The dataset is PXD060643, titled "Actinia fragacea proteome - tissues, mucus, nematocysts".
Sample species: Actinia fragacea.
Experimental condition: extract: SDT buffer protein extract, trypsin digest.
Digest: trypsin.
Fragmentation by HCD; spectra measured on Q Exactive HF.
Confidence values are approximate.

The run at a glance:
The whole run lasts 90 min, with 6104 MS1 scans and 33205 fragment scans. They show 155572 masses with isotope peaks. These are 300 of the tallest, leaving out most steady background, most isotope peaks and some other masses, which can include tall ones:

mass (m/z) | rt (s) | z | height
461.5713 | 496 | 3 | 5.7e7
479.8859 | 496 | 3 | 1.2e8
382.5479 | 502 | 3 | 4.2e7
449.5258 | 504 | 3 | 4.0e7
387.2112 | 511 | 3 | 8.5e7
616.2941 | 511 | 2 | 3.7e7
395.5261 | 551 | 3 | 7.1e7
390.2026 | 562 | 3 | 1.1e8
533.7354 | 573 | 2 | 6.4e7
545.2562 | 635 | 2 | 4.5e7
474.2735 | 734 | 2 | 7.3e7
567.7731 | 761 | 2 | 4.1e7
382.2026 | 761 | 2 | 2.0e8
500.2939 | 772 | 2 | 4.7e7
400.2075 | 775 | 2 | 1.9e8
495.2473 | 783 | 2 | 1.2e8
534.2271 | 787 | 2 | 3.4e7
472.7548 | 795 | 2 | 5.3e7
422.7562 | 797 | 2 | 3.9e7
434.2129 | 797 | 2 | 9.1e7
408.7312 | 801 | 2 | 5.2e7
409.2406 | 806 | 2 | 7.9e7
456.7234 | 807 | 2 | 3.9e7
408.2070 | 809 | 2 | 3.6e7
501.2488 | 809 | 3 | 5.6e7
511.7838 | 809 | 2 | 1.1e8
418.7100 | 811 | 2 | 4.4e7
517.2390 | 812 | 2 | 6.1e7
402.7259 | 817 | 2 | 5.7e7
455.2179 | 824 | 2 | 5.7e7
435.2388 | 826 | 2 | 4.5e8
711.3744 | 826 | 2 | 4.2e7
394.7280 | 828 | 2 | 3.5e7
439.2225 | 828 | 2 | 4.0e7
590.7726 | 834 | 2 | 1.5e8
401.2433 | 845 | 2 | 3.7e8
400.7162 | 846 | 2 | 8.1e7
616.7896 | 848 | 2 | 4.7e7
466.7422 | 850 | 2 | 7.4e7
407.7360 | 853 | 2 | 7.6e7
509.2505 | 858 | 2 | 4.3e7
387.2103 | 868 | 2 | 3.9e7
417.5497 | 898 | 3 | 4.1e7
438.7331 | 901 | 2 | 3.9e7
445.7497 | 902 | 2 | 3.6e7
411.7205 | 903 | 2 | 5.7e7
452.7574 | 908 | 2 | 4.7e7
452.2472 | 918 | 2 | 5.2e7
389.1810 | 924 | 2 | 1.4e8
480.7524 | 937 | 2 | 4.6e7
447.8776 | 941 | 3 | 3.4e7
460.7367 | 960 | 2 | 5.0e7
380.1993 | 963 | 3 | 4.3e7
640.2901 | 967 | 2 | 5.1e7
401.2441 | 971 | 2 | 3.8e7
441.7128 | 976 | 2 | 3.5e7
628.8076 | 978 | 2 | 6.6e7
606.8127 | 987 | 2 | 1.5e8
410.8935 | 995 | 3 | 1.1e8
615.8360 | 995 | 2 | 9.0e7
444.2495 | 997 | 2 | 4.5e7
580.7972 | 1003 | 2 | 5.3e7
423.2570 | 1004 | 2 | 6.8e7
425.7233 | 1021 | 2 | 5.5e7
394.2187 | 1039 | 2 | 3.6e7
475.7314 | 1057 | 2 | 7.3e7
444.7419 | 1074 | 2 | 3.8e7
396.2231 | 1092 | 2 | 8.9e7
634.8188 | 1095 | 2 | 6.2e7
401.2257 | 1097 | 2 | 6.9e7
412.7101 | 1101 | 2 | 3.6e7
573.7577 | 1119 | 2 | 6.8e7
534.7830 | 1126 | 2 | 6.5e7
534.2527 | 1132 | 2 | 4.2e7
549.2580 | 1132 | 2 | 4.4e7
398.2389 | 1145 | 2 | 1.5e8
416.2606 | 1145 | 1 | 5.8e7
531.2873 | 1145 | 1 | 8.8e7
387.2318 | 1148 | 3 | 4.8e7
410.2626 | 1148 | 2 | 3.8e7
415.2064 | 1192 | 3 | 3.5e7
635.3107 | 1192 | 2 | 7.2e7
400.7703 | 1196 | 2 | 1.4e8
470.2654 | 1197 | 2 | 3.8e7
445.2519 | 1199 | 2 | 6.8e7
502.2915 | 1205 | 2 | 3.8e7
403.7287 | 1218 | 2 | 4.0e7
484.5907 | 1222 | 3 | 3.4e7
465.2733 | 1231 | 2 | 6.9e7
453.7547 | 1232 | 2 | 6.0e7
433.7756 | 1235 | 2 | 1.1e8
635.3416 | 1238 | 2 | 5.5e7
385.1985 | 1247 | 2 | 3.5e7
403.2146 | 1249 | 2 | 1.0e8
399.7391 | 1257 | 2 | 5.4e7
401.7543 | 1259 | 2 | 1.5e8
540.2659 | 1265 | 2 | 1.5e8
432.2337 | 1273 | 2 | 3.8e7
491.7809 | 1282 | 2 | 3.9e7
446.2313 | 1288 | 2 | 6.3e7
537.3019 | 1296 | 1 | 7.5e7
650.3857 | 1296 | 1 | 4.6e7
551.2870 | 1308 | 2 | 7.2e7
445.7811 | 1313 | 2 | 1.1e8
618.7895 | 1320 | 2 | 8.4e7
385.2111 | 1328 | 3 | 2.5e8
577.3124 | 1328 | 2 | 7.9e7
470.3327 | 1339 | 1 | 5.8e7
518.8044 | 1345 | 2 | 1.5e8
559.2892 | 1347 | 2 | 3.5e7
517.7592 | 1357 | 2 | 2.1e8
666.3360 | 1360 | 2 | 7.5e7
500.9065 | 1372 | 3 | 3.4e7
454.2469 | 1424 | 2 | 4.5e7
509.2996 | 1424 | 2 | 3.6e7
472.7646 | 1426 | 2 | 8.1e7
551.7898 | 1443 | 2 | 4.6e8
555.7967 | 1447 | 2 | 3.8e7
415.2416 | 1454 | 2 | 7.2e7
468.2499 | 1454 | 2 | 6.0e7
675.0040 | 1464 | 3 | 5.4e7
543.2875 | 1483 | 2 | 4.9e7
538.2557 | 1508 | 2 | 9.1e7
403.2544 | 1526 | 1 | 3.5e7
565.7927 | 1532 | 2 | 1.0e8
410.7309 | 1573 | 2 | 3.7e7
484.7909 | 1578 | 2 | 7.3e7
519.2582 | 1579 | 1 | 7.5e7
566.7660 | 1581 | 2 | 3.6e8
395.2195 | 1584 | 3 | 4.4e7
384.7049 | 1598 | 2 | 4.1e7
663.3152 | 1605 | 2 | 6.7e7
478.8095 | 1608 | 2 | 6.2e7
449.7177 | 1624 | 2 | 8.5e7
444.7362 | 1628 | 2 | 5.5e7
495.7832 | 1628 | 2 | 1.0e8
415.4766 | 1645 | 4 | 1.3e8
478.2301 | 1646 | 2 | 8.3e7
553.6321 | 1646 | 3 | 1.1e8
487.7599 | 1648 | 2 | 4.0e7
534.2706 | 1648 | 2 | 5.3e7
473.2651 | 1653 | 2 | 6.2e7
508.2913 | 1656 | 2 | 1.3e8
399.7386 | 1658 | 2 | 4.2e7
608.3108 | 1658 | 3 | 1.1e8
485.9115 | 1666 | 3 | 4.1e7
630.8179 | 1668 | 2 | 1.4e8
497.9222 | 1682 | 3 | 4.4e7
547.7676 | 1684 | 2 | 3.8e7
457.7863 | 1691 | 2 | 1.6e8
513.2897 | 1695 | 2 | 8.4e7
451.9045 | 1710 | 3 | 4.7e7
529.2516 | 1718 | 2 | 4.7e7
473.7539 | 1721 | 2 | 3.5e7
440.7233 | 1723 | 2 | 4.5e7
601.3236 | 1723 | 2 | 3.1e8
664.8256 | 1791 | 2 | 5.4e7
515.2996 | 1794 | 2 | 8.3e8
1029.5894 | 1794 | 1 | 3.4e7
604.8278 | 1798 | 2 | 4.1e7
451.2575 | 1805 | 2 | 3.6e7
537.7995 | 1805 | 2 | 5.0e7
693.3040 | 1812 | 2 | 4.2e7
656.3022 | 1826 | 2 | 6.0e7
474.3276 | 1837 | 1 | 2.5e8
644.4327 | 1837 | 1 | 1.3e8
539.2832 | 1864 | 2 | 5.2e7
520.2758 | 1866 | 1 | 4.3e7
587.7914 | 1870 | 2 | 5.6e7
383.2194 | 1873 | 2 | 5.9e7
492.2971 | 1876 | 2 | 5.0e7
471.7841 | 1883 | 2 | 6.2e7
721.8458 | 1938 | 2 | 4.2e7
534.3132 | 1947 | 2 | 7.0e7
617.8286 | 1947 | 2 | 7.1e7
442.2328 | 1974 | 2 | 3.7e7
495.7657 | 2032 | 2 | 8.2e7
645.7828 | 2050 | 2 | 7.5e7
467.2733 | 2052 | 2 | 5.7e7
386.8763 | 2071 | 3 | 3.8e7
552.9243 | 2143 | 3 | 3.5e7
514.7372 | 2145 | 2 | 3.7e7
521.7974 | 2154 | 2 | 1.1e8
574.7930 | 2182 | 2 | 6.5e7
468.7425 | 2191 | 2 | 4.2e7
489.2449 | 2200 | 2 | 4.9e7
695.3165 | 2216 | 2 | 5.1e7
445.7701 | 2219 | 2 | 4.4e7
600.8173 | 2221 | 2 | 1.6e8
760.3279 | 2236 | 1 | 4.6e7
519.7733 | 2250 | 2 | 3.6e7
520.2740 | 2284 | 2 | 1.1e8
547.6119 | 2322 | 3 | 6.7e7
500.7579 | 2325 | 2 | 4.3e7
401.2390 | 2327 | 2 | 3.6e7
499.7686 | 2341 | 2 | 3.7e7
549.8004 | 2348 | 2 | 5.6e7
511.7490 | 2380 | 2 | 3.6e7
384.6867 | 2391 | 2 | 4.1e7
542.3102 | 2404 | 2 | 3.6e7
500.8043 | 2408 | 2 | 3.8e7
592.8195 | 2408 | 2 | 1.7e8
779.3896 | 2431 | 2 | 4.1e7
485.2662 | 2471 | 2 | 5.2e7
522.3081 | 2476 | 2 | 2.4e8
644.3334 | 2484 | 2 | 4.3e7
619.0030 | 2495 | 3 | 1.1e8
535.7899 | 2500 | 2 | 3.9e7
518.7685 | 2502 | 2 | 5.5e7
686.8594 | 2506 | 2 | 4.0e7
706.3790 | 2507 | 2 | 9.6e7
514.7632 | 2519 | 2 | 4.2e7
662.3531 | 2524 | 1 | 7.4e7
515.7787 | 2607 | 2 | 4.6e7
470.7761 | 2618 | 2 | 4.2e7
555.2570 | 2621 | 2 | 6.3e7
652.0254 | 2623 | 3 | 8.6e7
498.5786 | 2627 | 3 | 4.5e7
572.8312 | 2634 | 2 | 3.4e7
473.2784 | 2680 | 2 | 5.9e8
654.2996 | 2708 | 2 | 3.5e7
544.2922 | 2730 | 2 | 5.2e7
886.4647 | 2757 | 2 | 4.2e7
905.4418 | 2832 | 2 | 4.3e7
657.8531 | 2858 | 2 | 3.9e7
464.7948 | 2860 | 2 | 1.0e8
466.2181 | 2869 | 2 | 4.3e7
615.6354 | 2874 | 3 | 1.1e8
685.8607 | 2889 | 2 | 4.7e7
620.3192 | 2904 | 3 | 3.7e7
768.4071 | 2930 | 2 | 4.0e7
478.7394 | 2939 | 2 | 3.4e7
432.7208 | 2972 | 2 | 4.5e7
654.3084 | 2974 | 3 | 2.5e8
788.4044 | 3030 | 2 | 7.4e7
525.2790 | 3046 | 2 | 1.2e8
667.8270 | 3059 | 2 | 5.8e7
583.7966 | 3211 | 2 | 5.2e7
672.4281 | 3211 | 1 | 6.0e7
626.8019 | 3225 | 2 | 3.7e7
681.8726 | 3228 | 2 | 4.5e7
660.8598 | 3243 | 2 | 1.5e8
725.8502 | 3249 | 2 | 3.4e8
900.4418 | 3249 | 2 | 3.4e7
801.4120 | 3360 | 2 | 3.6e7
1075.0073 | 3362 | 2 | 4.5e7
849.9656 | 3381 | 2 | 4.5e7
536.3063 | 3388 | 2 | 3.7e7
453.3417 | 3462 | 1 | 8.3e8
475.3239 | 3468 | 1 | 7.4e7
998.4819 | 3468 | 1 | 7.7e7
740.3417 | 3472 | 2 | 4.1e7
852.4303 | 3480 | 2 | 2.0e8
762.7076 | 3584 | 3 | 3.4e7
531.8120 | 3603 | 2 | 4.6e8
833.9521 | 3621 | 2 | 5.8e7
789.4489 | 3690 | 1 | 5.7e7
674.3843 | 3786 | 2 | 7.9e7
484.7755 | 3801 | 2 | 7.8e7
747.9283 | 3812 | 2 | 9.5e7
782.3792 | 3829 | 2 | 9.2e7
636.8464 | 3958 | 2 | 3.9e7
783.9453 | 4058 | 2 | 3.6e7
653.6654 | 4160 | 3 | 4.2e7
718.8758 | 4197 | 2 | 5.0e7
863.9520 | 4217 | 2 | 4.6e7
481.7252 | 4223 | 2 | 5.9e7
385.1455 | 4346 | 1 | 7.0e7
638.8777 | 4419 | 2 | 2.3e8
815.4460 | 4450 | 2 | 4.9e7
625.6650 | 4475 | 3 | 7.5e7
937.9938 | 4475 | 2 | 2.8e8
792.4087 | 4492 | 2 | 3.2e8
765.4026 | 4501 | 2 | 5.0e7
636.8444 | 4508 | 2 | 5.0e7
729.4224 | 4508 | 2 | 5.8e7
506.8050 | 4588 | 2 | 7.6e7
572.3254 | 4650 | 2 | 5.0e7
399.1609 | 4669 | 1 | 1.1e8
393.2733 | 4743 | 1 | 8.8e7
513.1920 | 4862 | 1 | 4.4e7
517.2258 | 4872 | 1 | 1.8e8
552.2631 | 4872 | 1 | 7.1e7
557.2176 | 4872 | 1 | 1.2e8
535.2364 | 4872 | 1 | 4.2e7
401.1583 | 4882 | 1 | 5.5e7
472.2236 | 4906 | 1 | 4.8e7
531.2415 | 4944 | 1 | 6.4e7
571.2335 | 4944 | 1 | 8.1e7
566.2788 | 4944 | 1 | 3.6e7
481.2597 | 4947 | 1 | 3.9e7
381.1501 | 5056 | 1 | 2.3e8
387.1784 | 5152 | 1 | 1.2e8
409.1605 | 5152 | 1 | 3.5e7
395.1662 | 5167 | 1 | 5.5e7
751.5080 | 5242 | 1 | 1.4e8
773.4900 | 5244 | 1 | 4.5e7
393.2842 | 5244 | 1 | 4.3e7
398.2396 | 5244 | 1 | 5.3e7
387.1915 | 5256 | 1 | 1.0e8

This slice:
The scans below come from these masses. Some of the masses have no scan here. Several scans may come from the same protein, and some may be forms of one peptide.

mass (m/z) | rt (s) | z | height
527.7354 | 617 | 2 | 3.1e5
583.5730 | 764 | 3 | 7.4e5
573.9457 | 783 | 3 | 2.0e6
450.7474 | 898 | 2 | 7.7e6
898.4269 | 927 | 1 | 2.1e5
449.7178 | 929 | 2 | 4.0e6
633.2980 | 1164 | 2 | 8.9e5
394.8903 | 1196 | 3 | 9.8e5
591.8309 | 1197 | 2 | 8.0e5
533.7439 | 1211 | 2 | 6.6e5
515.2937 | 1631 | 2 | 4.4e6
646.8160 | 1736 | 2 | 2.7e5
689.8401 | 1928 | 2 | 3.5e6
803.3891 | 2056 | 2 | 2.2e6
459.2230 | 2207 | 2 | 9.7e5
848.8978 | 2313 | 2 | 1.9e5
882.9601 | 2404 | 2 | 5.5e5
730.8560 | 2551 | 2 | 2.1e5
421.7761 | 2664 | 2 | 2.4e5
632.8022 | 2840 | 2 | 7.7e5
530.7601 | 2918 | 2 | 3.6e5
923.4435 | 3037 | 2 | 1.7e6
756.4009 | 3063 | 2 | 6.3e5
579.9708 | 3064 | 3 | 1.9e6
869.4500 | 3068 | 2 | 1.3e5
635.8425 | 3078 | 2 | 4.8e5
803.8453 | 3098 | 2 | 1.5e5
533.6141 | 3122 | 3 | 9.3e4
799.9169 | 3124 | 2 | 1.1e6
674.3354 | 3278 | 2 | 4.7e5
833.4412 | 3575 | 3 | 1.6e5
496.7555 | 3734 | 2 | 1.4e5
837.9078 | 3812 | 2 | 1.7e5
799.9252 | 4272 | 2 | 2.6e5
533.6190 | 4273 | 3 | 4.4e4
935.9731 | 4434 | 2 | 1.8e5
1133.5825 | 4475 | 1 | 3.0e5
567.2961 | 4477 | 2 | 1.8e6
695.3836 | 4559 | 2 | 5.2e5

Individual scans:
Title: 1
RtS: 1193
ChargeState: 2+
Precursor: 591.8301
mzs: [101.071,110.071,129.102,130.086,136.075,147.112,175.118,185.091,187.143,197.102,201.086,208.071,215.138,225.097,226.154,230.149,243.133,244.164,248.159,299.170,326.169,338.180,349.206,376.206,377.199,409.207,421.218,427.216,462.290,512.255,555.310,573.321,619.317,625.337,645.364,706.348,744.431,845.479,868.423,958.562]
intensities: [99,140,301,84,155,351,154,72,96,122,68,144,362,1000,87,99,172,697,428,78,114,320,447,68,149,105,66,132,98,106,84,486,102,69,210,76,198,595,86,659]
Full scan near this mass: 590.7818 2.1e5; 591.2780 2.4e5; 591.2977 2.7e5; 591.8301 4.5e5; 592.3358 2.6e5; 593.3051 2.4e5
Top hit: SHLTVSQIAAR, 99%
Peaks accounted for:
  175.12 y1
  645.36 y6
  744.43 y7
  845.48 y8
  958.56 y9
  225.10 b2
  338.18 b3
  377.20 b7²⁺
  421.22 b4-H2O
  197.10 a2
  187.14 int. LT-CO
  215.14 int. LT
  101.07 Imm-Q
  110.07 Imm-H

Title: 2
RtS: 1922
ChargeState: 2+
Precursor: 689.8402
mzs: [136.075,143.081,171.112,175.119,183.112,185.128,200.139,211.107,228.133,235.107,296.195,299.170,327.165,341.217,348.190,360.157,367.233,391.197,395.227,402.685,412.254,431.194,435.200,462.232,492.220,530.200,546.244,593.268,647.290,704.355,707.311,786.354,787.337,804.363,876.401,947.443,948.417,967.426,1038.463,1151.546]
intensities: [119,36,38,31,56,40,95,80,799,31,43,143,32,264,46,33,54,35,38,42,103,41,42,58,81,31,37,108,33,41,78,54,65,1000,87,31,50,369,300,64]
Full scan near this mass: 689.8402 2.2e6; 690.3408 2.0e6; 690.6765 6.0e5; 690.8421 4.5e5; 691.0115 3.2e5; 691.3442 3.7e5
Top hit: LNIAYPNTGC[Carbamidomethyl]QK, 99%
Peaks accounted for:
  435.20 y3
  492.22 y4
  593.27 y5
  707.31 y6
  804.36 y7
  402.69 y7²⁺
  967.43 y8
  1038.46 y9
  1151.55 y10
  228.13 b2
  341.22 b3
  412.25 b4
  786.35 y7-H2O
  787.34 y7-NH3
  211.11 b2-NH3
  395.23 b4-NH3
  200.14 a2
  185.13 int. IA
  235.11 int. AY
  299.17 int. NIA
  348.19 int. IAY
  462.23 int. NIAY
  530.20 int. PNTGC[Carbamidomethyl]
  136.08 Imm-Y

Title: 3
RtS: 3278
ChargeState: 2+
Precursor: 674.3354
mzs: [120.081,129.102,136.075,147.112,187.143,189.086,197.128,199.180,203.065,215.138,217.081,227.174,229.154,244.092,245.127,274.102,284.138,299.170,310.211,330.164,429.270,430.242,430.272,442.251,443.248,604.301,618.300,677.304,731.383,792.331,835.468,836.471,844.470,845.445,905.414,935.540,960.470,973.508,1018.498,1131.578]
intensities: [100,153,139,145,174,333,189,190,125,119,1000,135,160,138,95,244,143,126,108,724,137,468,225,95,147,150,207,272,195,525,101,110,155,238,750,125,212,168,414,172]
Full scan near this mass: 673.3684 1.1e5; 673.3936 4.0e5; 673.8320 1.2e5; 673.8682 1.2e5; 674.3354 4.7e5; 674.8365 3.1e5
Top hit: SELLIDSC[Carbamidomethyl]PWK, 99%
Peaks accounted for:
  147.11 y1
  430.24 y3
  677.30 y5
  792.33 y6
  905.41 y7
  1018.50 y8
  1131.58 y9
  217.08 b2
  330.16 b3
  443.25 b4
  129.10 y1-H2O
  189.09 a2
  199.18 int. LL-CO
  203.07 int. DS
  227.17 int. LL
  284.14 int. PW

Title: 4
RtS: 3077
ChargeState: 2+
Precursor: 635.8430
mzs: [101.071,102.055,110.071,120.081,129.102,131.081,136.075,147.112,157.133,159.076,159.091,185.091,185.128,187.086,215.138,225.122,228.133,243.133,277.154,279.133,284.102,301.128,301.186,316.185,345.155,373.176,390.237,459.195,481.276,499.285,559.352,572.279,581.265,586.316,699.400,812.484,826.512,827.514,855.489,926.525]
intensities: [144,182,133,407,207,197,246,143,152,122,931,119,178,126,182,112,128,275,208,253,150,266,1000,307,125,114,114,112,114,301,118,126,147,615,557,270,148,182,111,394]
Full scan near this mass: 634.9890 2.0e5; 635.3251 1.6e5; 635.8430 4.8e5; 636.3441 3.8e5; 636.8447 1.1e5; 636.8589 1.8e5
Top hit: SAWNLLSPTPGK, 99%
Peaks accounted for:
  147.11 y1
  301.19 y3
  499.29 y5
  586.32 y6
  699.40 y7
  812.48 y8
  926.53 y9
  159.08 b2
  345.16 b3
  459.20 b4
  572.28 b5
  129.10 y1-H2O
  481.28 y5-H2O
  131.08 a2
  185.09 int. SP
  228.13 int. NL
  301.13 int. WN
  159.09 Imm-W

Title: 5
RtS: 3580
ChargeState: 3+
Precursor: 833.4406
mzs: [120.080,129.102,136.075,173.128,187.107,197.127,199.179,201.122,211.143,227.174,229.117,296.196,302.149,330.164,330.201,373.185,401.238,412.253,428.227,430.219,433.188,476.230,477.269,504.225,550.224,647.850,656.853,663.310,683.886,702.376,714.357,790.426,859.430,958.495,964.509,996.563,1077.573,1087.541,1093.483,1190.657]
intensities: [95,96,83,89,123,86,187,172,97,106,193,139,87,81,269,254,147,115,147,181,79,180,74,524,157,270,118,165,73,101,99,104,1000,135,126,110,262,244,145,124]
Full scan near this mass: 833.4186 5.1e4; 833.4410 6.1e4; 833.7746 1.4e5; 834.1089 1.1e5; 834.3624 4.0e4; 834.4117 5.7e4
Top hit: LLNAIKDVESQTVEVPVIC[Carbamidomethyl]GGEK, 90%
Peaks accounted for:
  550.22 y5
  663.31 y6
  859.43 y8
  430.22 y8²⁺
  958.50 y9
  1087.54 y10
  227.17 b2
  412.25 b4
  996.56 b9
  656.85 b12²⁺
  129.10 y1-H2O
  647.85 b12-H2O²⁺
  199.18 a2
  173.13 int. TV-CO
  197.13 int. VP
  201.12 int. TV
  229.12 int. VE
  296.20 int. VPV
  330.16 int. TVE
  373.19 int. VIC[Carbamidomethyl]
Likely co-fragmented peptide: ITVYISTVSSNLELK, charge 2, m/z 833.96; its peaks: b4 477.27, y7 790.43, y10 1077.57, y11 1190.66

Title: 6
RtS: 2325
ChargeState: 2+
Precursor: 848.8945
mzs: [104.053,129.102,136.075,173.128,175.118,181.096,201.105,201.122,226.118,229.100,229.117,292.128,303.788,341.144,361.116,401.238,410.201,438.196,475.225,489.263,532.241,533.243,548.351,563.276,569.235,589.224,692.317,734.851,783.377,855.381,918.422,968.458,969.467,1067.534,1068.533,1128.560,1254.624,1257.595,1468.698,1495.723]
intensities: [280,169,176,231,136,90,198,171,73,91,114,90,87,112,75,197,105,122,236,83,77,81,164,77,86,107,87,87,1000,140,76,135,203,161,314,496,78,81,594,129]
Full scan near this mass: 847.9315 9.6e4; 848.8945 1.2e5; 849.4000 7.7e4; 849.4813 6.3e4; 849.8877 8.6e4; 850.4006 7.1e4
Top hit: MPPNEPLTNIDGENR, 90%
Peaks accounted for:
  175.12 y1
  475.23 y4
  918.42 y8
  1128.56 y10
  1257.60 y11
  1468.70 y13
  734.85 y13²⁺
  783.38 y14²⁺
  229.10 b2
  569.24 b5
  201.11 a2
  201.12 int. ID-CO
  229.12 int. ID
  341.14 int. PNE
  438.20 int. PPNE
  104.05 Imm-M

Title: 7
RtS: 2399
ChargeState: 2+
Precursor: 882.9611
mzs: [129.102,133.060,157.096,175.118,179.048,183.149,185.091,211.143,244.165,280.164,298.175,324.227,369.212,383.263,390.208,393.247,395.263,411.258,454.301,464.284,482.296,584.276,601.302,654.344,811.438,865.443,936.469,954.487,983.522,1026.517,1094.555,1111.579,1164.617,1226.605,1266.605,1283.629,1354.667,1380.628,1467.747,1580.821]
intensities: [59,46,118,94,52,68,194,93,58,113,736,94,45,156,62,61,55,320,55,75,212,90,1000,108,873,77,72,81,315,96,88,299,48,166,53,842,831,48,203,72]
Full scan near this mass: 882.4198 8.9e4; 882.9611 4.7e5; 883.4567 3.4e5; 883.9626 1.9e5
Top hit: SPLLAGDQTAPIPNSQR, 99%
Peaks accounted for:
  175.12 y1
  390.21 y3
  601.30 y5
  811.44 y7
  983.52 y9
  1111.58 y10
  1226.61 y11
  1283.63 y12
  1354.67 y13
  1467.75 y14
  1580.82 y15
  185.09 b2
  298.18 b3
  411.26 b4
  482.30 b5
  654.34 b7
  954.49 b10
  1164.62 b12
  584.28 y5-NH3
  1094.56 y10-NH3
  1266.61 y12-NH3
  280.16 b3-H2O
  393.25 b4-H2O
  464.28 b5-H2O
  865.44 b9-H2O
  936.47 b10-H2O
  157.10 a2
  383.26 a4
  454.30 a5
  183.15 int. PL-CO
  211.14 int. PL
  324.23 int. PLL
  395.26 int. PLLA

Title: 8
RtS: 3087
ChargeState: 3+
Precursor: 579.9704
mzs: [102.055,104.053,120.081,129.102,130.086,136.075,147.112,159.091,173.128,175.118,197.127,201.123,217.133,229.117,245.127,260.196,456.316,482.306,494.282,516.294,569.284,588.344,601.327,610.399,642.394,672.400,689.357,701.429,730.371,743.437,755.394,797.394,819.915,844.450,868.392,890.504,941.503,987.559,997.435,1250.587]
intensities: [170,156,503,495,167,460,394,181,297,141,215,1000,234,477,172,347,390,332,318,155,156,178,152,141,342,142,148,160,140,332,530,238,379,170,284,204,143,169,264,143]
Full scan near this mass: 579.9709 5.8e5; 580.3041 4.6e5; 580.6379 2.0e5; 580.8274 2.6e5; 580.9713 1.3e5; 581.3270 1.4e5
Top hit: VEMRPPSPSDWPVIK, 99%
Peaks accounted for:
  147.11 y1
  260.20 y2
  456.32 y4
  642.39 y5
  844.45 y7
  941.50 y8
  755.39 y13²⁺
  819.92 y14²⁺
  229.12 b2
  797.39 b7
  129.10 y1-H2O
  130.09 y1-NH3
  201.12 a2
  197.13 int. PV
  102.06 Imm-E
  104.05 Imm-M
  159.09 Imm-W

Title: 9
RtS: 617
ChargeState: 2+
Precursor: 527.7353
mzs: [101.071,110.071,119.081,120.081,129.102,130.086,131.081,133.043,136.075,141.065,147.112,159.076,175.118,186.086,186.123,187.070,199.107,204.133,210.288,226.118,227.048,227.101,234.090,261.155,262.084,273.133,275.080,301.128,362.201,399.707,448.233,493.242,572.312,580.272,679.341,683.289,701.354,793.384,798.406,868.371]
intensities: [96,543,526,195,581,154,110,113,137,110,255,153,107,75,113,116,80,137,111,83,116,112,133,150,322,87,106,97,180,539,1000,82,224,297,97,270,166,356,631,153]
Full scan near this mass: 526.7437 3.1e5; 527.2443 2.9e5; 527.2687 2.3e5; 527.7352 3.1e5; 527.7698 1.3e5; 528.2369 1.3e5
Top hit: TC[Carbamidomethyl]NVSMTNK, 99%
Peaks accounted for:
  147.11 y1
  261.16 y2
  362.20 y3
  493.24 y4
  580.27 y5
  679.34 y6
  793.38 y7
  262.08 b2
  129.10 y1-H2O
  130.09 y1-NH3
  234.09 a2
  133.04 Imm-C(cam)

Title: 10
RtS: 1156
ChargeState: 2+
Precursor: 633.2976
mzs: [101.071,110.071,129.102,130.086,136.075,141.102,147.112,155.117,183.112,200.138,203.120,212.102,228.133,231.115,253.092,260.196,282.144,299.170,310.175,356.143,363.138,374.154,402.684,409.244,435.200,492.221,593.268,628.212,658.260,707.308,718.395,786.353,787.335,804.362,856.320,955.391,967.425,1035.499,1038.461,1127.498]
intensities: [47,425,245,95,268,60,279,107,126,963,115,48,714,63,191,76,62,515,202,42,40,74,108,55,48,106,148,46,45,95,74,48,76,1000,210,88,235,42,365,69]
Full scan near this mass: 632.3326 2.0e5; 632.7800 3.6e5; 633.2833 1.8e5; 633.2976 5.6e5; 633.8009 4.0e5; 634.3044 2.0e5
Relative to scan 2, the neutral mass is about 113.09 Da lighter. The peaks in common include scan 2's y3, y4, y5, y6, y7, y7²⁺, y8 and y9. Shifted by that mass: that scan's b3 to 228.13 (b2 here), b4 to 299.17 (b3 here).
Top hit: NIAYPNTGC[Carbamidomethyl]QK, 99%
Peaks accounted for:
  147.11 y1
  435.20 y3
  492.22 y4
  593.27 y5
  707.31 y6
  804.36 y7
  402.68 y7²⁺
  967.43 y8
  1038.46 y9
  228.13 b2
  299.17 b3
  129.10 y1-H2O
  130.09 y1-NH3
  786.35 y7-H2O
  787.34 y7-NH3
  282.14 b3-NH3
  200.14 a2
  212.10 int. PN
  658.26 int. PNTGC[Carbamidomethyl]Q
  101.07 Imm-Q
  136.08 Imm-Y

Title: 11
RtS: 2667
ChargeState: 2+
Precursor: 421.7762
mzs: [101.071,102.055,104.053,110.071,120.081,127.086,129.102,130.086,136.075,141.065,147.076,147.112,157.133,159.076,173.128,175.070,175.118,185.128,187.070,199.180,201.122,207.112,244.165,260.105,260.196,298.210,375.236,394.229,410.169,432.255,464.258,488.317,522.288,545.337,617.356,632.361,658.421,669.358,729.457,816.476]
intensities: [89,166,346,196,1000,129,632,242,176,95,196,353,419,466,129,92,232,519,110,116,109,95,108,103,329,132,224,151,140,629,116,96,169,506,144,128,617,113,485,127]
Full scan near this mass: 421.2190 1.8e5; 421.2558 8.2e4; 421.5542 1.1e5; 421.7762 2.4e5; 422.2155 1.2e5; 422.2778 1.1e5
Top hit: IALLGSIR, 99%
Peaks accounted for:
  175.12 y1
  375.24 y3
  432.26 y4
  545.34 y5
  658.42 y6
  729.46 y7
  185.13 b2
  298.21 b3
  157.13 a2

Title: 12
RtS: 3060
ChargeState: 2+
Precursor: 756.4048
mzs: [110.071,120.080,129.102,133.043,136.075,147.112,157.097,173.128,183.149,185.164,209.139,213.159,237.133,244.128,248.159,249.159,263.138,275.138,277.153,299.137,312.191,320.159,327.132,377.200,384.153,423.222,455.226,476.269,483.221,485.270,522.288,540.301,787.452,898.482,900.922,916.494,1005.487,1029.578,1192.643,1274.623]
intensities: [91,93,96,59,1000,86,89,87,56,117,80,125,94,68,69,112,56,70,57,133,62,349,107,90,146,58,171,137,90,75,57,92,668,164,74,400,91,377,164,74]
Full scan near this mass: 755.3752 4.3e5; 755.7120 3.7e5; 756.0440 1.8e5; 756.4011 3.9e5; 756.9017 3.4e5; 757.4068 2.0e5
Top hit: VGYYIEPTIVETK, 99%
Peaks accounted for:
  147.11 y1
  248.16 y2
  377.20 y3
  476.27 y4
  787.45 y7
  916.49 y8
  1029.58 y9
  1192.64 y10
  157.10 b2
  320.16 b3
  483.22 b4
  898.48 y8-H2O
  129.10 a2
  455.23 a4
  185.16 int. IV-CO
  213.16 int. IV
  249.16 int. YI-CO
  277.15 int. YI
  299.14 int. YY-CO
  312.19 int. PTI
  327.13 int. YY
  384.15 int. GYY
  540.30 int. PTIVE
  136.08 Imm-Y

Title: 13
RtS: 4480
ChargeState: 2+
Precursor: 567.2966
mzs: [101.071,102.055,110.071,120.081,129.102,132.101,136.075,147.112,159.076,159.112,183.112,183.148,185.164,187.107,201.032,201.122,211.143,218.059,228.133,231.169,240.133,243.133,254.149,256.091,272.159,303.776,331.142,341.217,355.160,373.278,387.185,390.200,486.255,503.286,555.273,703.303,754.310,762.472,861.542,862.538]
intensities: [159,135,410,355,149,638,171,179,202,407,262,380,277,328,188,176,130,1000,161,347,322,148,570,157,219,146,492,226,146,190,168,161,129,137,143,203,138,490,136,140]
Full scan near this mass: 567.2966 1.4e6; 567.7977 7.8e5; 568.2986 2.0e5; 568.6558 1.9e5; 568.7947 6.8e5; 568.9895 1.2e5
Top hit: GC[Carbamidomethyl]IVDSALSVL, 99%
Peaks accounted for:
  132.10 y1
  231.17 y2
  218.06 b2
  331.14 b3
  703.30 b7
  254.15 int. SAL-H2O
  272.16 int. SAL
  387.19 int. DSAL

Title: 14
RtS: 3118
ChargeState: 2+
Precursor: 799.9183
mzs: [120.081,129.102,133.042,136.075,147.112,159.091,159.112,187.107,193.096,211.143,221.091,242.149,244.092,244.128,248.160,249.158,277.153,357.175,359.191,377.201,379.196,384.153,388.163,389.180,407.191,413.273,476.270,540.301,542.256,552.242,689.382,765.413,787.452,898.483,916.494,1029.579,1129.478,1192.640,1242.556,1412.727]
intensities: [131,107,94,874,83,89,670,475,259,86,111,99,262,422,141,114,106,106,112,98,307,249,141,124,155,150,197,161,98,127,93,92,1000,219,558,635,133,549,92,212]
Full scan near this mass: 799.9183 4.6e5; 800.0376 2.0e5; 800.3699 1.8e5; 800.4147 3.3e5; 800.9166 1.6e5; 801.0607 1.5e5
Against scan 12, the neutral mass is about 87.03 Da heavier. Shared peaks include that scan's y1, y2, y3, y4, y7, y8, y9 and y10. Moved by the same mass: scan 12's b2 to 244.13 (b3 here), b3 to 407.19 (b4 here).
Top hit: SVGYYIEPTIVETK, 99%
Peaks accounted for:
  147.11 y1
  248.16 y2
  377.20 y3
  476.27 y4
  787.45 y7
  916.49 y8
  1029.58 y9
  1192.64 y10
  1412.73 y12
  187.11 b2
  244.13 b3
  407.19 b4
  129.10 y1-H2O
  359.19 y3-H2O
  898.48 y8-H2O
  389.18 b4-H2O
  552.24 b5-H2O
  159.11 a2
  379.20 a4
  193.10 int. GY-CO
  221.09 int. GY
  249.16 int. YI-CO
  277.15 int. YI
  384.15 int. GYY
  540.30 int. PTIVE
  136.08 Imm-Y

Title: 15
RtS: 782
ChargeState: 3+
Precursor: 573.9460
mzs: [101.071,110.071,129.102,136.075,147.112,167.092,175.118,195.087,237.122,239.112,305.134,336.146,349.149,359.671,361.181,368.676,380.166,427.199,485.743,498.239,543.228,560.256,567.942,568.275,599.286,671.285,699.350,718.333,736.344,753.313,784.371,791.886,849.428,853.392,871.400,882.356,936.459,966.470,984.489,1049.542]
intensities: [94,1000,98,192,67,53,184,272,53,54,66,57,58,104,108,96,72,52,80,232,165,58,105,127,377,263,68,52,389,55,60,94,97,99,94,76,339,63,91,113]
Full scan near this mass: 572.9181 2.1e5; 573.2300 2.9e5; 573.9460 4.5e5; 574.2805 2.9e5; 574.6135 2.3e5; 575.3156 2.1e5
Top hit: no confident match

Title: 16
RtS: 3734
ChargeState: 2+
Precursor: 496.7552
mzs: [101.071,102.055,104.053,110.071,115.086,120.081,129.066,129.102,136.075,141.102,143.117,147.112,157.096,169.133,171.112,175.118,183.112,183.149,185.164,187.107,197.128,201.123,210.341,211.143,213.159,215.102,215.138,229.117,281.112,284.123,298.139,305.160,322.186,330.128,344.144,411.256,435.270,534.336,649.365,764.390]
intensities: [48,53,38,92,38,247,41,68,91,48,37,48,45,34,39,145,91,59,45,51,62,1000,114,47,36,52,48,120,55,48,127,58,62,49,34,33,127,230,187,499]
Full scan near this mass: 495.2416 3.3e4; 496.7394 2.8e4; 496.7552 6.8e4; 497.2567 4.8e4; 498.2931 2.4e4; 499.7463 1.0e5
Top hit: DLDDVLFR, 99%
Peaks accounted for:
  175.12 y1
  322.19 y2
  435.27 y3
  534.34 y4
  649.37 y5
  764.39 y6
  229.12 b2
  344.14 b3
  305.16 y2-NH3
  201.12 a2
  185.16 int. VL-CO
  187.11 int. DV-CO
  213.16 int. VL
  215.10 int. DV
  330.13 int. DDV
  120.08 Imm-F

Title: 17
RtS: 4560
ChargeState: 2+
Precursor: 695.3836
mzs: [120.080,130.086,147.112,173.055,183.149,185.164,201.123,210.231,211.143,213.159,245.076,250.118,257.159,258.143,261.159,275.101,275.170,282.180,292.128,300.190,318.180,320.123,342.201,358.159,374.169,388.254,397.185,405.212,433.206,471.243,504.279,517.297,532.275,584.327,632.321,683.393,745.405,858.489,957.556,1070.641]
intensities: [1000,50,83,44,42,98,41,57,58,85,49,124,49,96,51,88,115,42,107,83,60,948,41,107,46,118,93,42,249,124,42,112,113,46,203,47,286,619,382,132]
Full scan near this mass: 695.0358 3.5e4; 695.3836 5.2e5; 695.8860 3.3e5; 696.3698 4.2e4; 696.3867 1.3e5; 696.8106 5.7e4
Top hit: DGFLVLLDELQK, 99%
Peaks accounted for:
  147.11 y1
  275.17 y2
  388.25 y3
  517.30 y4
  632.32 y5
  745.41 y6
  858.49 y7
  957.56 y8
  1070.64 y9
  173.06 b2
  320.12 b3
  433.21 b4
  532.28 b5
  130.09 y1-NH3
  257.16 y2-H2O
  258.14 y2-NH3
  292.13 a3
  405.21 a4
  504.28 a5
  185.16 int. LV-CO
  213.16 int. LV
  245.08 int. DE
  261.16 int. FL
  318.18 int. GFL
  342.20 int. LLD
  358.16 int. LDE
  471.24 int. LLDE
  120.08 Imm-F

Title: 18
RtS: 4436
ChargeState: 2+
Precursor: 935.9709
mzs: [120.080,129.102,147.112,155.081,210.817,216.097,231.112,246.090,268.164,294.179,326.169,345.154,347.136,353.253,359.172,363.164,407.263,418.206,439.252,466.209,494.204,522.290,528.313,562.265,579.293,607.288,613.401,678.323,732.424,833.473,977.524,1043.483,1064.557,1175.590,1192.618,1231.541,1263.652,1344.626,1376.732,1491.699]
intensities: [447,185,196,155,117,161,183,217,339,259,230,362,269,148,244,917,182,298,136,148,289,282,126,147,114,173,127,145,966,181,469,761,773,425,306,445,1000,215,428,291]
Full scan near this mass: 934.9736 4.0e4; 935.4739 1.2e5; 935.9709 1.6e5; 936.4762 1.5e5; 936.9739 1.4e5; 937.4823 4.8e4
Top hit: FTNMLAQSGSTPLDLFK via the M+1 peak, 99%
Peaks accounted for:
  147.11 y1
  294.18 y2
  407.26 y3
  522.29 y4
  732.42 y6
  833.47 y7
  977.52 y9
  1064.56 y10
  1192.62 y11
  1263.65 y12
  1376.73 y13
  363.16 b3
  494.20 b4
  607.29 b5
  678.32 b6
  129.10 y1-H2O
  1175.59 y11-NH3
  231.11 b2-H2O
  345.15 b3-H2O
  466.21 a4
  579.29 a5
  216.10 int. TN
  246.09 int. NM
  326.17 int. PLD
  347.14 int. TNM
  359.17 int. NML
  439.25 int. PLDL
  120.08 Imm-F

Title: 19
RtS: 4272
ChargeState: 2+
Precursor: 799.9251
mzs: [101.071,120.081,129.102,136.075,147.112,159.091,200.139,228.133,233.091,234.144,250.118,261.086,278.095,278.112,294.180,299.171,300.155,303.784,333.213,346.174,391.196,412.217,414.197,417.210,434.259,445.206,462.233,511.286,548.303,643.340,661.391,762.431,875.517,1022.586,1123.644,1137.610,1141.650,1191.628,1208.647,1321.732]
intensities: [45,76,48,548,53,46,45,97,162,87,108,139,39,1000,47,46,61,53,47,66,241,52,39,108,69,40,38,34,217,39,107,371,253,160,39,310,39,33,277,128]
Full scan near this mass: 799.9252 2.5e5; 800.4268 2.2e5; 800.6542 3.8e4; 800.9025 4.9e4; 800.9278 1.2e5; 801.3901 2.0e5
Top hit: YNLADFITINTVSK, 99%
Peaks accounted for:
  147.11 y1
  234.14 y2
  333.21 y3
  434.26 y4
  548.30 y5
  661.39 y6
  762.43 y7
  875.52 y8
  1022.59 y9
  1137.61 y10
  1208.65 y11
  1321.73 y12
  278.11 b2
  391.20 b3
  462.23 b4
  129.10 y1-H2O
  1191.63 y11-NH3
  261.09 b2-NH3
  445.21 b4-NH3
  250.12 a2
  200.14 int. NL-CO
  228.13 int. NL
  299.17 int. NLA
  300.16 int. LAD
  414.20 int. NLAD
  120.08 Imm-F
  136.08 Imm-Y

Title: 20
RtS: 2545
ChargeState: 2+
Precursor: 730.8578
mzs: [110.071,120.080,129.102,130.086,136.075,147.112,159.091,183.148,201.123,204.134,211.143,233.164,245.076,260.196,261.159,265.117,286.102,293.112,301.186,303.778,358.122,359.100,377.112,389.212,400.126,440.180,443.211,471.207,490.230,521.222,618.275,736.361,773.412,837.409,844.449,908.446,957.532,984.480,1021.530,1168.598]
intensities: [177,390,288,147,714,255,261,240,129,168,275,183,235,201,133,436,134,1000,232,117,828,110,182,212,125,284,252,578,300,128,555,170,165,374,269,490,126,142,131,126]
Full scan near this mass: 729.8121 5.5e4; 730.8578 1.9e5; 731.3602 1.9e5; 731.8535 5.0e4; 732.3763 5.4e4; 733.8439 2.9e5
Top hit: YEFLATTM[Oxidation]VGQGK, 99%
Peaks accounted for:
  147.11 y1
  204.13 y2
  389.21 y4
  736.36 y7
  837.41 y8
  908.45 y9
  1021.53 y10
  1168.60 y11
  293.11 b2
  440.18 b3
  129.10 y1-H2O
  130.09 y1-NH3
  773.41 y8-CH4SO
  844.45 y9-CH4SO
  957.53 y10-CH4SO
  265.12 a2
  233.16 int. FL-CO
  261.16 int. FL
  120.08 Imm-F
  136.08 Imm-Y

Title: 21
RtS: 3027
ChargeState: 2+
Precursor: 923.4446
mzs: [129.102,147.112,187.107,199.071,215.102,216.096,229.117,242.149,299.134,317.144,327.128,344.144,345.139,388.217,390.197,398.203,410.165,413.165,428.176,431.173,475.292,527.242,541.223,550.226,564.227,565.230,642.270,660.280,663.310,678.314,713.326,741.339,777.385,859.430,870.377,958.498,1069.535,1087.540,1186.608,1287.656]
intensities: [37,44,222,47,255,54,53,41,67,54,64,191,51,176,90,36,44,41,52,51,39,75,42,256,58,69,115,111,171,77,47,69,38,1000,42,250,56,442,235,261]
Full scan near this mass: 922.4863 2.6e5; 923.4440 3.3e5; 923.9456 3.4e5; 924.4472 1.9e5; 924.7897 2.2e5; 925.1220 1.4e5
Relative to scan 5, this peptide measures about 652.43 Da lighter. The peaks in common include that scan's y5, y6, y8, y9 and y10. Shifted by that mass: that scan's b9 to 344.14 (b3 here).
Top hit: DVESQTVEVPVIC[Carbamidomethyl]GGEK, 99%
Peaks accounted for:
  147.11 y1
  390.20 y4
  550.23 y5
  663.31 y6
  859.43 y8
  958.50 y9
  1087.54 y10
  1186.61 y11
  1287.66 y12
  215.10 b2
  344.14 b3
  431.17 b4
  660.28 b6
  129.10 y1-H2O
  1069.54 y10-H2O
  413.17 b4-H2O
  541.22 b5-H2O
  642.27 b6-H2O
  741.34 b7-H2O
  870.38 b8-H2O
  187.11 a2
  216.10 int. SQ
  229.12 int. VE
  299.13 int. SQT-H2O
  317.14 int. SQT
  327.13 int. ESQ-H2O
  345.14 int. ESQ

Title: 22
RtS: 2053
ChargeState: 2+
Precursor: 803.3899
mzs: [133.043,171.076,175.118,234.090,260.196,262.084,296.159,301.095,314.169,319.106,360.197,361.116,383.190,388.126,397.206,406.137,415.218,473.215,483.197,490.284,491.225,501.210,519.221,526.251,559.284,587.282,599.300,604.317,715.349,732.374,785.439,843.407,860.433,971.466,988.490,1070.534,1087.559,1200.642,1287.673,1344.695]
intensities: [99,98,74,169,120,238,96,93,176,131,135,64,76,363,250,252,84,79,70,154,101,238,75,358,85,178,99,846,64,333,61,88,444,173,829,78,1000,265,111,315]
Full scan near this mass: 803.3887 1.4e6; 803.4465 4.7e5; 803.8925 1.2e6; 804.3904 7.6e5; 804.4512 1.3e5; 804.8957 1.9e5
Top hit: C[Carbamidomethyl]TGSIVQQQPFGGAR, 99%
Peaks accounted for:
  175.12 y1
  360.20 y4
  604.32 y6
  732.37 y7
  860.43 y8
  988.49 y9
  1087.56 y10
  1200.64 y11
  1287.67 y12
  1344.70 y13
  262.08 b2
  319.11 b3
  406.14 b4
  519.22 b5
  715.35 y7-NH3
  843.41 y8-NH3
  971.47 y9-NH3
  1070.53 y10-NH3
  301.10 b3-H2O
  388.13 b4-H2O
  501.21 b5-H2O
  133.04 a1
  234.09 a2
  491.23 a5

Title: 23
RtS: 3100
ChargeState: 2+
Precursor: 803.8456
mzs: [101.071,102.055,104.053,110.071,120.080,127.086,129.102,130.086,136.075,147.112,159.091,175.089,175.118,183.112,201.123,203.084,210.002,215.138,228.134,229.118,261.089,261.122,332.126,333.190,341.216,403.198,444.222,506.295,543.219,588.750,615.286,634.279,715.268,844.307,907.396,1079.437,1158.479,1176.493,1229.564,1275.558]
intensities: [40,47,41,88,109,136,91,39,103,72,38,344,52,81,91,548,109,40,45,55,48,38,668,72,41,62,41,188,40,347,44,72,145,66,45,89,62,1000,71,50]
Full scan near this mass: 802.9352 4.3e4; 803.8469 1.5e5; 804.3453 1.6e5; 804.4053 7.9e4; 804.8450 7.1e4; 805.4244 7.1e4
Top hit: AMEVPGDC[Carbamidomethyl]LGDEWK, 99%
Peaks accounted for:
  147.11 y1
  333.19 y2
  634.28 y5
  907.40 y7
  1079.44 y9
  1176.49 y10
  588.75 y10²⁺
  1275.56 y11
  203.08 b2
  332.13 b3
  129.10 y1-H2O
  130.09 y1-NH3
  444.22 y3-H2O
  1158.48 y10-H2O
  175.09 a2
  201.12 int. EV-CO
  229.12 int. EV
  261.09 int. ME
  543.22 int. PGDC[Carbamidomethyl]L
  102.06 Imm-E
  104.05 Imm-M
  159.09 Imm-W

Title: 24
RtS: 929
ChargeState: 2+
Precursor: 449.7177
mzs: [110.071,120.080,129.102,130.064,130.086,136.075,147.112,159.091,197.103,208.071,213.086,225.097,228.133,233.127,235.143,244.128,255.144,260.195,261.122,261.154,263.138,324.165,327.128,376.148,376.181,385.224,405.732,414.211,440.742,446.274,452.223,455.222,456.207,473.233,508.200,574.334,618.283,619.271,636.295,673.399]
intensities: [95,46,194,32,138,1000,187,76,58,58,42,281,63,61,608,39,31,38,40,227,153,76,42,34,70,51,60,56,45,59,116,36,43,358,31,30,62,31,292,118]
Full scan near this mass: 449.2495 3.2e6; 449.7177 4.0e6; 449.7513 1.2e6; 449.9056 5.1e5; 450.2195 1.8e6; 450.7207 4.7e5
Top hit: YVYPDNK, 99%
Peaks accounted for:
  147.11 y1
  261.15 y2
  376.18 y3
  473.23 y4
  636.30 y5
  263.14 b2
  129.10 y1-H2O
  130.09 y1-NH3
  244.13 y2-NH3
  455.22 y4-H2O
  456.21 y4-NH3
  618.28 y5-H2O
  619.27 y5-NH3
  235.14 a2
  213.09 int. PD
  233.13 int. YP-CO
  261.12 int. YP
  327.13 int. PDN
  376.15 int. YPD
  136.08 Imm-Y

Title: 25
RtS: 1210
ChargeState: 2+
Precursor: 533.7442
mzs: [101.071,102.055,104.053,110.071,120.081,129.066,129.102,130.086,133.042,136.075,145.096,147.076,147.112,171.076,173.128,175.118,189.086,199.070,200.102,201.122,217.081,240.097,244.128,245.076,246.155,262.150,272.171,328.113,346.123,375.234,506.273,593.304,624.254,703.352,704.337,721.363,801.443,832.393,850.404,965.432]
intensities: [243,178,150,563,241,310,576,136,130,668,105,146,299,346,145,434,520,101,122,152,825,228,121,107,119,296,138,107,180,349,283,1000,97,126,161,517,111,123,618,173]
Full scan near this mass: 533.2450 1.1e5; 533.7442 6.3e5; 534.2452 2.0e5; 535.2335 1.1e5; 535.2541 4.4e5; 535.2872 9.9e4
Top hit: TDEQSMLSR, 99%
Peaks accounted for:
  175.12 y1
  262.15 y2
  375.23 y3
  506.27 y4
  593.30 y5
  721.36 y6
  850.40 y7
  965.43 y8
  217.08 b2
  346.12 b3
  703.35 y6-H2O
  704.34 y6-NH3
  832.39 y7-H2O
  199.07 b2-H2O
  328.11 b3-H2O
  189.09 a2
  173.13 int. LS-CO
  201.12 int. LS
  245.08 int. DE
  101.07 Imm-Q
  102.06 Imm-E
  104.05 Imm-M

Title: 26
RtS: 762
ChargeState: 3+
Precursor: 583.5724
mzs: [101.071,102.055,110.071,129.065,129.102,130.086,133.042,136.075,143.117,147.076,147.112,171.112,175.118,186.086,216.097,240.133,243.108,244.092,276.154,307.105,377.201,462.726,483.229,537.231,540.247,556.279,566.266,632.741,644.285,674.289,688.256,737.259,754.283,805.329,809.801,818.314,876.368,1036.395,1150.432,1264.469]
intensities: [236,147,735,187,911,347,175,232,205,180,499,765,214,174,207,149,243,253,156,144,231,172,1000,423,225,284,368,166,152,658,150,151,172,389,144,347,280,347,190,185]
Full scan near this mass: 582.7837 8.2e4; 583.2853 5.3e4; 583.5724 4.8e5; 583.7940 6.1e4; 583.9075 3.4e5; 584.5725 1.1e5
Top hit: IGANENNC[Carbamidomethyl]AMHC[Carbamidomethyl]TEK, 99%
Peaks accounted for:
  147.11 y1
  276.15 y2
  377.20 y3
  537.23 y4
  674.29 y5
  805.33 y6
  876.37 y7
  1036.40 y8
  1150.43 y9
  1264.47 y10
  632.74 y10²⁺
  754.28 y12²⁺
  818.31 y14²⁺
  171.11 b2
  129.10 y1-H2O
  130.09 y1-NH3
  688.26 y11-H2O²⁺
  809.80 y14-NH3²⁺
  143.12 a2
  101.07 int. GA-CO
  129.07 int. GA
  186.09 int. AN
  216.10 int. NE-CO
  243.11 int. GAN
  244.09 int. NE
  102.06 Imm-E
  110.07 Imm-H
  133.04 Imm-C(cam)

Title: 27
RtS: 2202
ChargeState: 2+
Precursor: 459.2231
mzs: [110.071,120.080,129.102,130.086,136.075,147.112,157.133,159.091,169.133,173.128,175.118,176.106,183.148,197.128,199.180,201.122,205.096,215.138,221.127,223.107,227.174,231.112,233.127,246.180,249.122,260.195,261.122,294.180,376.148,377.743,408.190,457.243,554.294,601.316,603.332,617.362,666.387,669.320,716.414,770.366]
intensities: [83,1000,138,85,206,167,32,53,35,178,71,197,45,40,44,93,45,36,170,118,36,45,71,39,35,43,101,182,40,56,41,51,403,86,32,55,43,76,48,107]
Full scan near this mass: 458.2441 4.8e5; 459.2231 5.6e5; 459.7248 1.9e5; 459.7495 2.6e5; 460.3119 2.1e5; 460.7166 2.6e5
Top hit: FTDPYFK, 99%
Peaks accounted for:
  147.11 y1
  294.18 y2
  457.24 y3
  554.29 y4
  669.32 y5
  770.37 y6
  249.12 b2
  129.10 y1-H2O
  130.09 y1-NH3
  231.11 b2-H2O
  221.13 a2
  233.13 int. PY-CO
  261.12 int. PY
  376.15 int. DPY
  408.19 int. PYF
  120.08 Imm-F
  136.08 Imm-Y

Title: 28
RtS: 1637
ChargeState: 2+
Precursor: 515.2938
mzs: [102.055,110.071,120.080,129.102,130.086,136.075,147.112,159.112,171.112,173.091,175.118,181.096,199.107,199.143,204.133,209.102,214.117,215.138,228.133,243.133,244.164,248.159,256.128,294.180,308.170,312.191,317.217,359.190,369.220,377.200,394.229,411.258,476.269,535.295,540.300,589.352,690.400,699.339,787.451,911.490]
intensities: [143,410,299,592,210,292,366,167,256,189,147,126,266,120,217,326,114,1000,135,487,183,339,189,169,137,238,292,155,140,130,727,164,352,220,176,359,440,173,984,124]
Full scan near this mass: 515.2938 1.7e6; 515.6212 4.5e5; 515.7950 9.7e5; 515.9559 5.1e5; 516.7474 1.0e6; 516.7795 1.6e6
Compared with scan 12, the neutral mass is about 482.22 Da lighter. The peaks in common include that scan's y1, y2, y3, y4 and y7.
Top hit: IEPTIVETK, 99%
Peaks accounted for:
  147.11 y1
  248.16 y2
  377.20 y3
  476.27 y4
  589.35 y5
  690.40 y6
  787.45 y7
  394.23 y7²⁺
  243.13 b2
  129.10 y1-H2O
  130.09 y1-NH3
  359.19 y3-H2O
  215.14 a2
  312.19 a3
  171.11 int. PT-CO
  181.10 int. PT-H2O
  199.11 int. PT
  411.26 int. PTIV
  540.30 int. PTIVE
  102.06 Imm-E

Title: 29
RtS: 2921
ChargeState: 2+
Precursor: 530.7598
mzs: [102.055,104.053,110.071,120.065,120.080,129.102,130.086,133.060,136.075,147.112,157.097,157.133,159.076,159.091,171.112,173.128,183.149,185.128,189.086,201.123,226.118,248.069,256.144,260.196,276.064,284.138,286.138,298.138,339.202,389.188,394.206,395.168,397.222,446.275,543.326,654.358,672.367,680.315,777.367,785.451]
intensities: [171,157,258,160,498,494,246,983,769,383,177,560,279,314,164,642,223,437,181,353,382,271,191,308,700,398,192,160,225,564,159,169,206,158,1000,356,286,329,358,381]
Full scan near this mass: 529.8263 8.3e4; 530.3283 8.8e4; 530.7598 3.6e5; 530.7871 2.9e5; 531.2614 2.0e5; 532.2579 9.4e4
Top hit: DC[Carbamidomethyl]IEPWLK, 98%
Peaks accounted for:
  147.11 y1
  260.20 y2
  446.28 y3
  543.33 y4
  672.37 y5
  785.45 y6
  276.06 b2
  129.10 y1-H2O
  130.09 y1-NH3
  654.36 y5-H2O
  248.07 a2
  397.22 int. PWL
  102.06 Imm-E
  159.09 Imm-W

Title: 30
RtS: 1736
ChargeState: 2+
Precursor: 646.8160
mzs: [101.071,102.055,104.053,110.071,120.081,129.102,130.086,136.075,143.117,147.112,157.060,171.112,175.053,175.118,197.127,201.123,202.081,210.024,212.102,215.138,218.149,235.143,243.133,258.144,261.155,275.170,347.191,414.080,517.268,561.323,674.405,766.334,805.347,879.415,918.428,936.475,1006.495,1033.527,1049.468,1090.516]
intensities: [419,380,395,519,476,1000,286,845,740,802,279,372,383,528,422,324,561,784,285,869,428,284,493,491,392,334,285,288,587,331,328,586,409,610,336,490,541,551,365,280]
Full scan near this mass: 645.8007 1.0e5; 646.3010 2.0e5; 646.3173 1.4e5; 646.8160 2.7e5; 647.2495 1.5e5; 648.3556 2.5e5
Top hit: SGNPGGAFTIDQK via the M+1 peak, 90%
Peaks accounted for:
  147.11 y1
  275.17 y2
  936.48 y9
  1033.53 y10
  517.27 y10²⁺
  129.10 y1-H2O
  130.09 y1-NH3
  258.14 y2-NH3
  212.10 int. PGG
  101.07 Imm-Q
  120.08 Imm-F

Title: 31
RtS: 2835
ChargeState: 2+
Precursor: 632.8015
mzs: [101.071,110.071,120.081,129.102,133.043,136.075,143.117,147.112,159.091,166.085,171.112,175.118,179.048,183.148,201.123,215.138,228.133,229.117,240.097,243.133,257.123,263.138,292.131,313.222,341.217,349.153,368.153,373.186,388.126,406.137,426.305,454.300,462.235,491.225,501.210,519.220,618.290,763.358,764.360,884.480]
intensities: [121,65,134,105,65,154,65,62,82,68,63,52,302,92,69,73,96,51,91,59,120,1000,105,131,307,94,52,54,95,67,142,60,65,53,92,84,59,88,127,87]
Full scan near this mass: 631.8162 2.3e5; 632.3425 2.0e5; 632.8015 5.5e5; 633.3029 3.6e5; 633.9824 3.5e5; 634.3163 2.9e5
Compared with scan 22, the neutral mass is about 341.18 Da lighter. Shared peaks include that scan's b4 and b5. Shifted by that mass: scan 22's y6 to 263.14 (y2 here).
Top hit: C[Carbamidomethyl]TGSIVQQQPF, 99%
Peaks accounted for:
  166.09 y1
  263.14 y2
  406.14 b4
  519.22 b5
  618.29 b6
  373.19 y3-H2O
  388.13 b4-H2O
  501.21 b5-H2O
  133.04 a1
  491.23 a5
  341.22 int. IVQ
  101.07 Imm-Q
  120.08 Imm-F

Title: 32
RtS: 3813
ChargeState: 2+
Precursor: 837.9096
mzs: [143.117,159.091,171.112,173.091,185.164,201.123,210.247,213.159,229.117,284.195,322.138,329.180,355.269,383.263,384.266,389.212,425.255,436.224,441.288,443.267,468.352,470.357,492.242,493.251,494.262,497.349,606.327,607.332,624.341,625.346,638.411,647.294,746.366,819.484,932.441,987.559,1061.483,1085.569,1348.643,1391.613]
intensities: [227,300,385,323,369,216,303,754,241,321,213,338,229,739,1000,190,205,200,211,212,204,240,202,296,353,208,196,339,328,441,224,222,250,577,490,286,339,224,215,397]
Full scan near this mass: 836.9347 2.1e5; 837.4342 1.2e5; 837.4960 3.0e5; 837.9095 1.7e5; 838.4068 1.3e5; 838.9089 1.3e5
Top hit: GLIGSWEWVEENQK, 99%
Peaks accounted for:
  389.21 y3
  647.29 y5
  746.37 y6
  932.44 y7
  1061.48 y8
  1391.61 y11
  171.11 b2
  284.20 b3
  143.12 a2
  159.09 Imm-W

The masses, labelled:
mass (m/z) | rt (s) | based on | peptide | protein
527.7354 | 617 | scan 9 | TC[Carbamidomethyl]NVSMTNK | Homogentisate 1,2-dioxygenase (A0A6P8IQS8)
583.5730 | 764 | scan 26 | IGANENNC[Carbamidomethyl]AMHC[Carbamidomethyl]TEK | Mitochondrial import inner membrane translocase subunit (A0A6P8IXK9)
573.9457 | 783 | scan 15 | unlabelled | -
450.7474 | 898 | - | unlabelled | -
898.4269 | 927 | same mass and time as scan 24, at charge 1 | YVYPDNK | Multifunctional fusion protein (A0A6P8HW32)
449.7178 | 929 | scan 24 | YVYPDNK | Multifunctional fusion protein (A0A6P8HW32)
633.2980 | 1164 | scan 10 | NIAYPNTGC[Carbamidomethyl]QK | 40S ribosomal protein S6 (A0A6P8HP05)
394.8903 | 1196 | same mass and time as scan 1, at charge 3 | SHLTVSQIAAR | glutamate carboxypeptidase II (A0A6P8IWW8)
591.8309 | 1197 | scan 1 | SHLTVSQIAAR | glutamate carboxypeptidase II (A0A6P8IWW8)
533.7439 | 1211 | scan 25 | TDEQSMLSR | Ragulator complex protein LAMTOR1 (A0A6P8HHC1)
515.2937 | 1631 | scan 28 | IEPTIVETK | Multifunctional fusion protein (A0A6P8HW32)
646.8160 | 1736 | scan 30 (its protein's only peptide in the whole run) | SGNPGGAFTIDQK via the M+1 peak | Hedgehog protein (A0A6P8I9B2) (rests on one peptide)
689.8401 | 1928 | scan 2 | LNIAYPNTGC[Carbamidomethyl]QK | 40S ribosomal protein S6 (A0A6P8HP05)
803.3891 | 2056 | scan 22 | C[Carbamidomethyl]TGSIVQQQPFGGAR | Multifunctional fusion protein (A0A6P8HW32)
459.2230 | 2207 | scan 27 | FTDPYFK | glutamate carboxypeptidase II (A0A6P8IWW8)
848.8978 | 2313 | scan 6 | MPPNEPLTNIDGENR | Multifunctional fusion protein (A0A6P8HW32)
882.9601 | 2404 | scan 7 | SPLLAGDQTAPIPNSQR | Ragulator complex protein LAMTOR1 (A0A6P8HHC1)
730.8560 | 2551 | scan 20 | YEFLATTM[Oxidation]VGQGK | Multifunctional fusion protein (A0A6P8HW32)
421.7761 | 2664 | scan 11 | IALLGSIR | IQ motif and ankyrin repeat domain-containing protein (A0A6P8HXP5)
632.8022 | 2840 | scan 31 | C[Carbamidomethyl]TGSIVQQQPF | Multifunctional fusion protein (A0A6P8HW32)
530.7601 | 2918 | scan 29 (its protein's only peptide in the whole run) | DC[Carbamidomethyl]IEPWLK | RING-type E3 ubiquitin transferase (A0A6P8IQ83) (rests on one peptide)
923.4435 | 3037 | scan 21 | DVESQTVEVPVIC[Carbamidomethyl]GGEK | Multifunctional fusion protein (A0A6P8HW32)
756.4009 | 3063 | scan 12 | VGYYIEPTIVETK | Multifunctional fusion protein (A0A6P8HW32)
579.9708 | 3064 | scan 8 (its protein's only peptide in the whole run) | VEMRPPSPSDWPVIK | ATP synthase subunit g, mitochondrial-like (A0A6P8I0D5) (rests on one peptide)
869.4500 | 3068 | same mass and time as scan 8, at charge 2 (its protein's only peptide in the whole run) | VEMRPPSPSDWPVIK | ATP synthase subunit g, mitochondrial-like (A0A6P8I0D5) (rests on one peptide)
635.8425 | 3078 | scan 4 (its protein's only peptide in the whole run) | SAWNLLSPTPGK | receptor protein-tyrosine kinase (A0A6P8I1S7) (rests on one peptide)
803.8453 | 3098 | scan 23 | AMEVPGDC[Carbamidomethyl]LGDEWK | 40S ribosomal protein S6 (A0A6P8HP05)
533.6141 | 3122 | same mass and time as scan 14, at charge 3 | SVGYYIEPTIVETK | Multifunctional fusion protein (A0A6P8HW32)
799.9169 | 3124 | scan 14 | SVGYYIEPTIVETK | Multifunctional fusion protein (A0A6P8HW32)
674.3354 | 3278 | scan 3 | SELLIDSC[Carbamidomethyl]PWK | Pre-mRNA-processing factor 40 homolog B-like (A0A6P8JBK3)
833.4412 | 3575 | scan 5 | LLNAIKDVESQTVEVPVIC[Carbamidomethyl]GGEK | Multifunctional fusion protein (A0A6P8HW32)
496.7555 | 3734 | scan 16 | DLDDVLFR | IQ motif and ankyrin repeat domain-containing protein (A0A6P8HXP5)
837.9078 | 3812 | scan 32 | GLIGSWEWVEENQK | glutamate carboxypeptidase II (A0A6P8IWW8)
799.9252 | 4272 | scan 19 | YNLADFITINTVSK | Homogentisate 1,2-dioxygenase (A0A6P8IQS8)
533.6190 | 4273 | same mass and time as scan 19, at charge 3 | YNLADFITINTVSK | Homogentisate 1,2-dioxygenase (A0A6P8IQS8)
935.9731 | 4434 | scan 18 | FTNMLAQSGSTPLDLFK via the M+1 peak | Pre-mRNA-processing factor 40 homolog B-like (A0A6P8JBK3)
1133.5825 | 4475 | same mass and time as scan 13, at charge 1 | GC[Carbamidomethyl]IVDSALSVL | 40S ribosomal protein S6 (A0A6P8HP05)
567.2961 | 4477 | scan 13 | GC[Carbamidomethyl]IVDSALSVL | 40S ribosomal protein S6 (A0A6P8HP05)
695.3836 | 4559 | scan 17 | DGFLVLLDELQK | Pre-mRNA-processing factor 40 homolog B-like (A0A6P8JBK3)

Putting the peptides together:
- Scans 1, 27 and 32: 3 peptides of glutamate carboxypeptidase II (LOC116305801, A0A6P8IWW8, Actinia tenebrosa). These scans cover residues 437-450 and 568-585 of its 747 residues.
- Scans 2, 10, 13 and 23: 4 peptides of 40S ribosomal protein S6 (LOC116294612, A0A6P8HP05, Actinia tenebrosa). These scans cover residues 3-14, 33-46 and 99-109 of its 245 residues.
- Scans 3, 17 and 18: 3 peptides of Pre-mRNA-processing factor 40 homolog B-like (LOC116307888, A0A6P8JBK3, Actinia tenebrosa). These scans cover residues 198-208, 523-534 and 557-573 of its 797 residues.
- Scans 5, 6, 12, 14, 20, 21, 22, 24, 28 and 31: 10 peptides of Multifunctional fusion protein (LOC116293545, A0A6P8HW32, Actinia tenebrosa). These scans cover residues 23-37, 40-62, 131-143, 415-428, 447-453 and 501-515 of its 554 residues.
- Scans 7 and 25: 2 peptides of Ragulator complex protein LAMTOR1 (LOC116292594, A0A6P8HHC1, Actinia tenebrosa). These scans cover residues 21-37 and 53-61 of its 164 residues.
- Scans 9 and 19: 2 peptides of Homogentisate 1,2-dioxygenase (LOC116303950, A0A6P8IQS8, Actinia tenebrosa). These scans cover residues 134-142 and 273-286 of its 435 residues.
- Scans 11 and 16: 2 peptides of IQ motif and ankyrin repeat domain-containing protein (LOC116294052, A0A6P8HXP5, Actinia tenebrosa). These scans cover residues 429-436 and 485-492 of its 593 residues.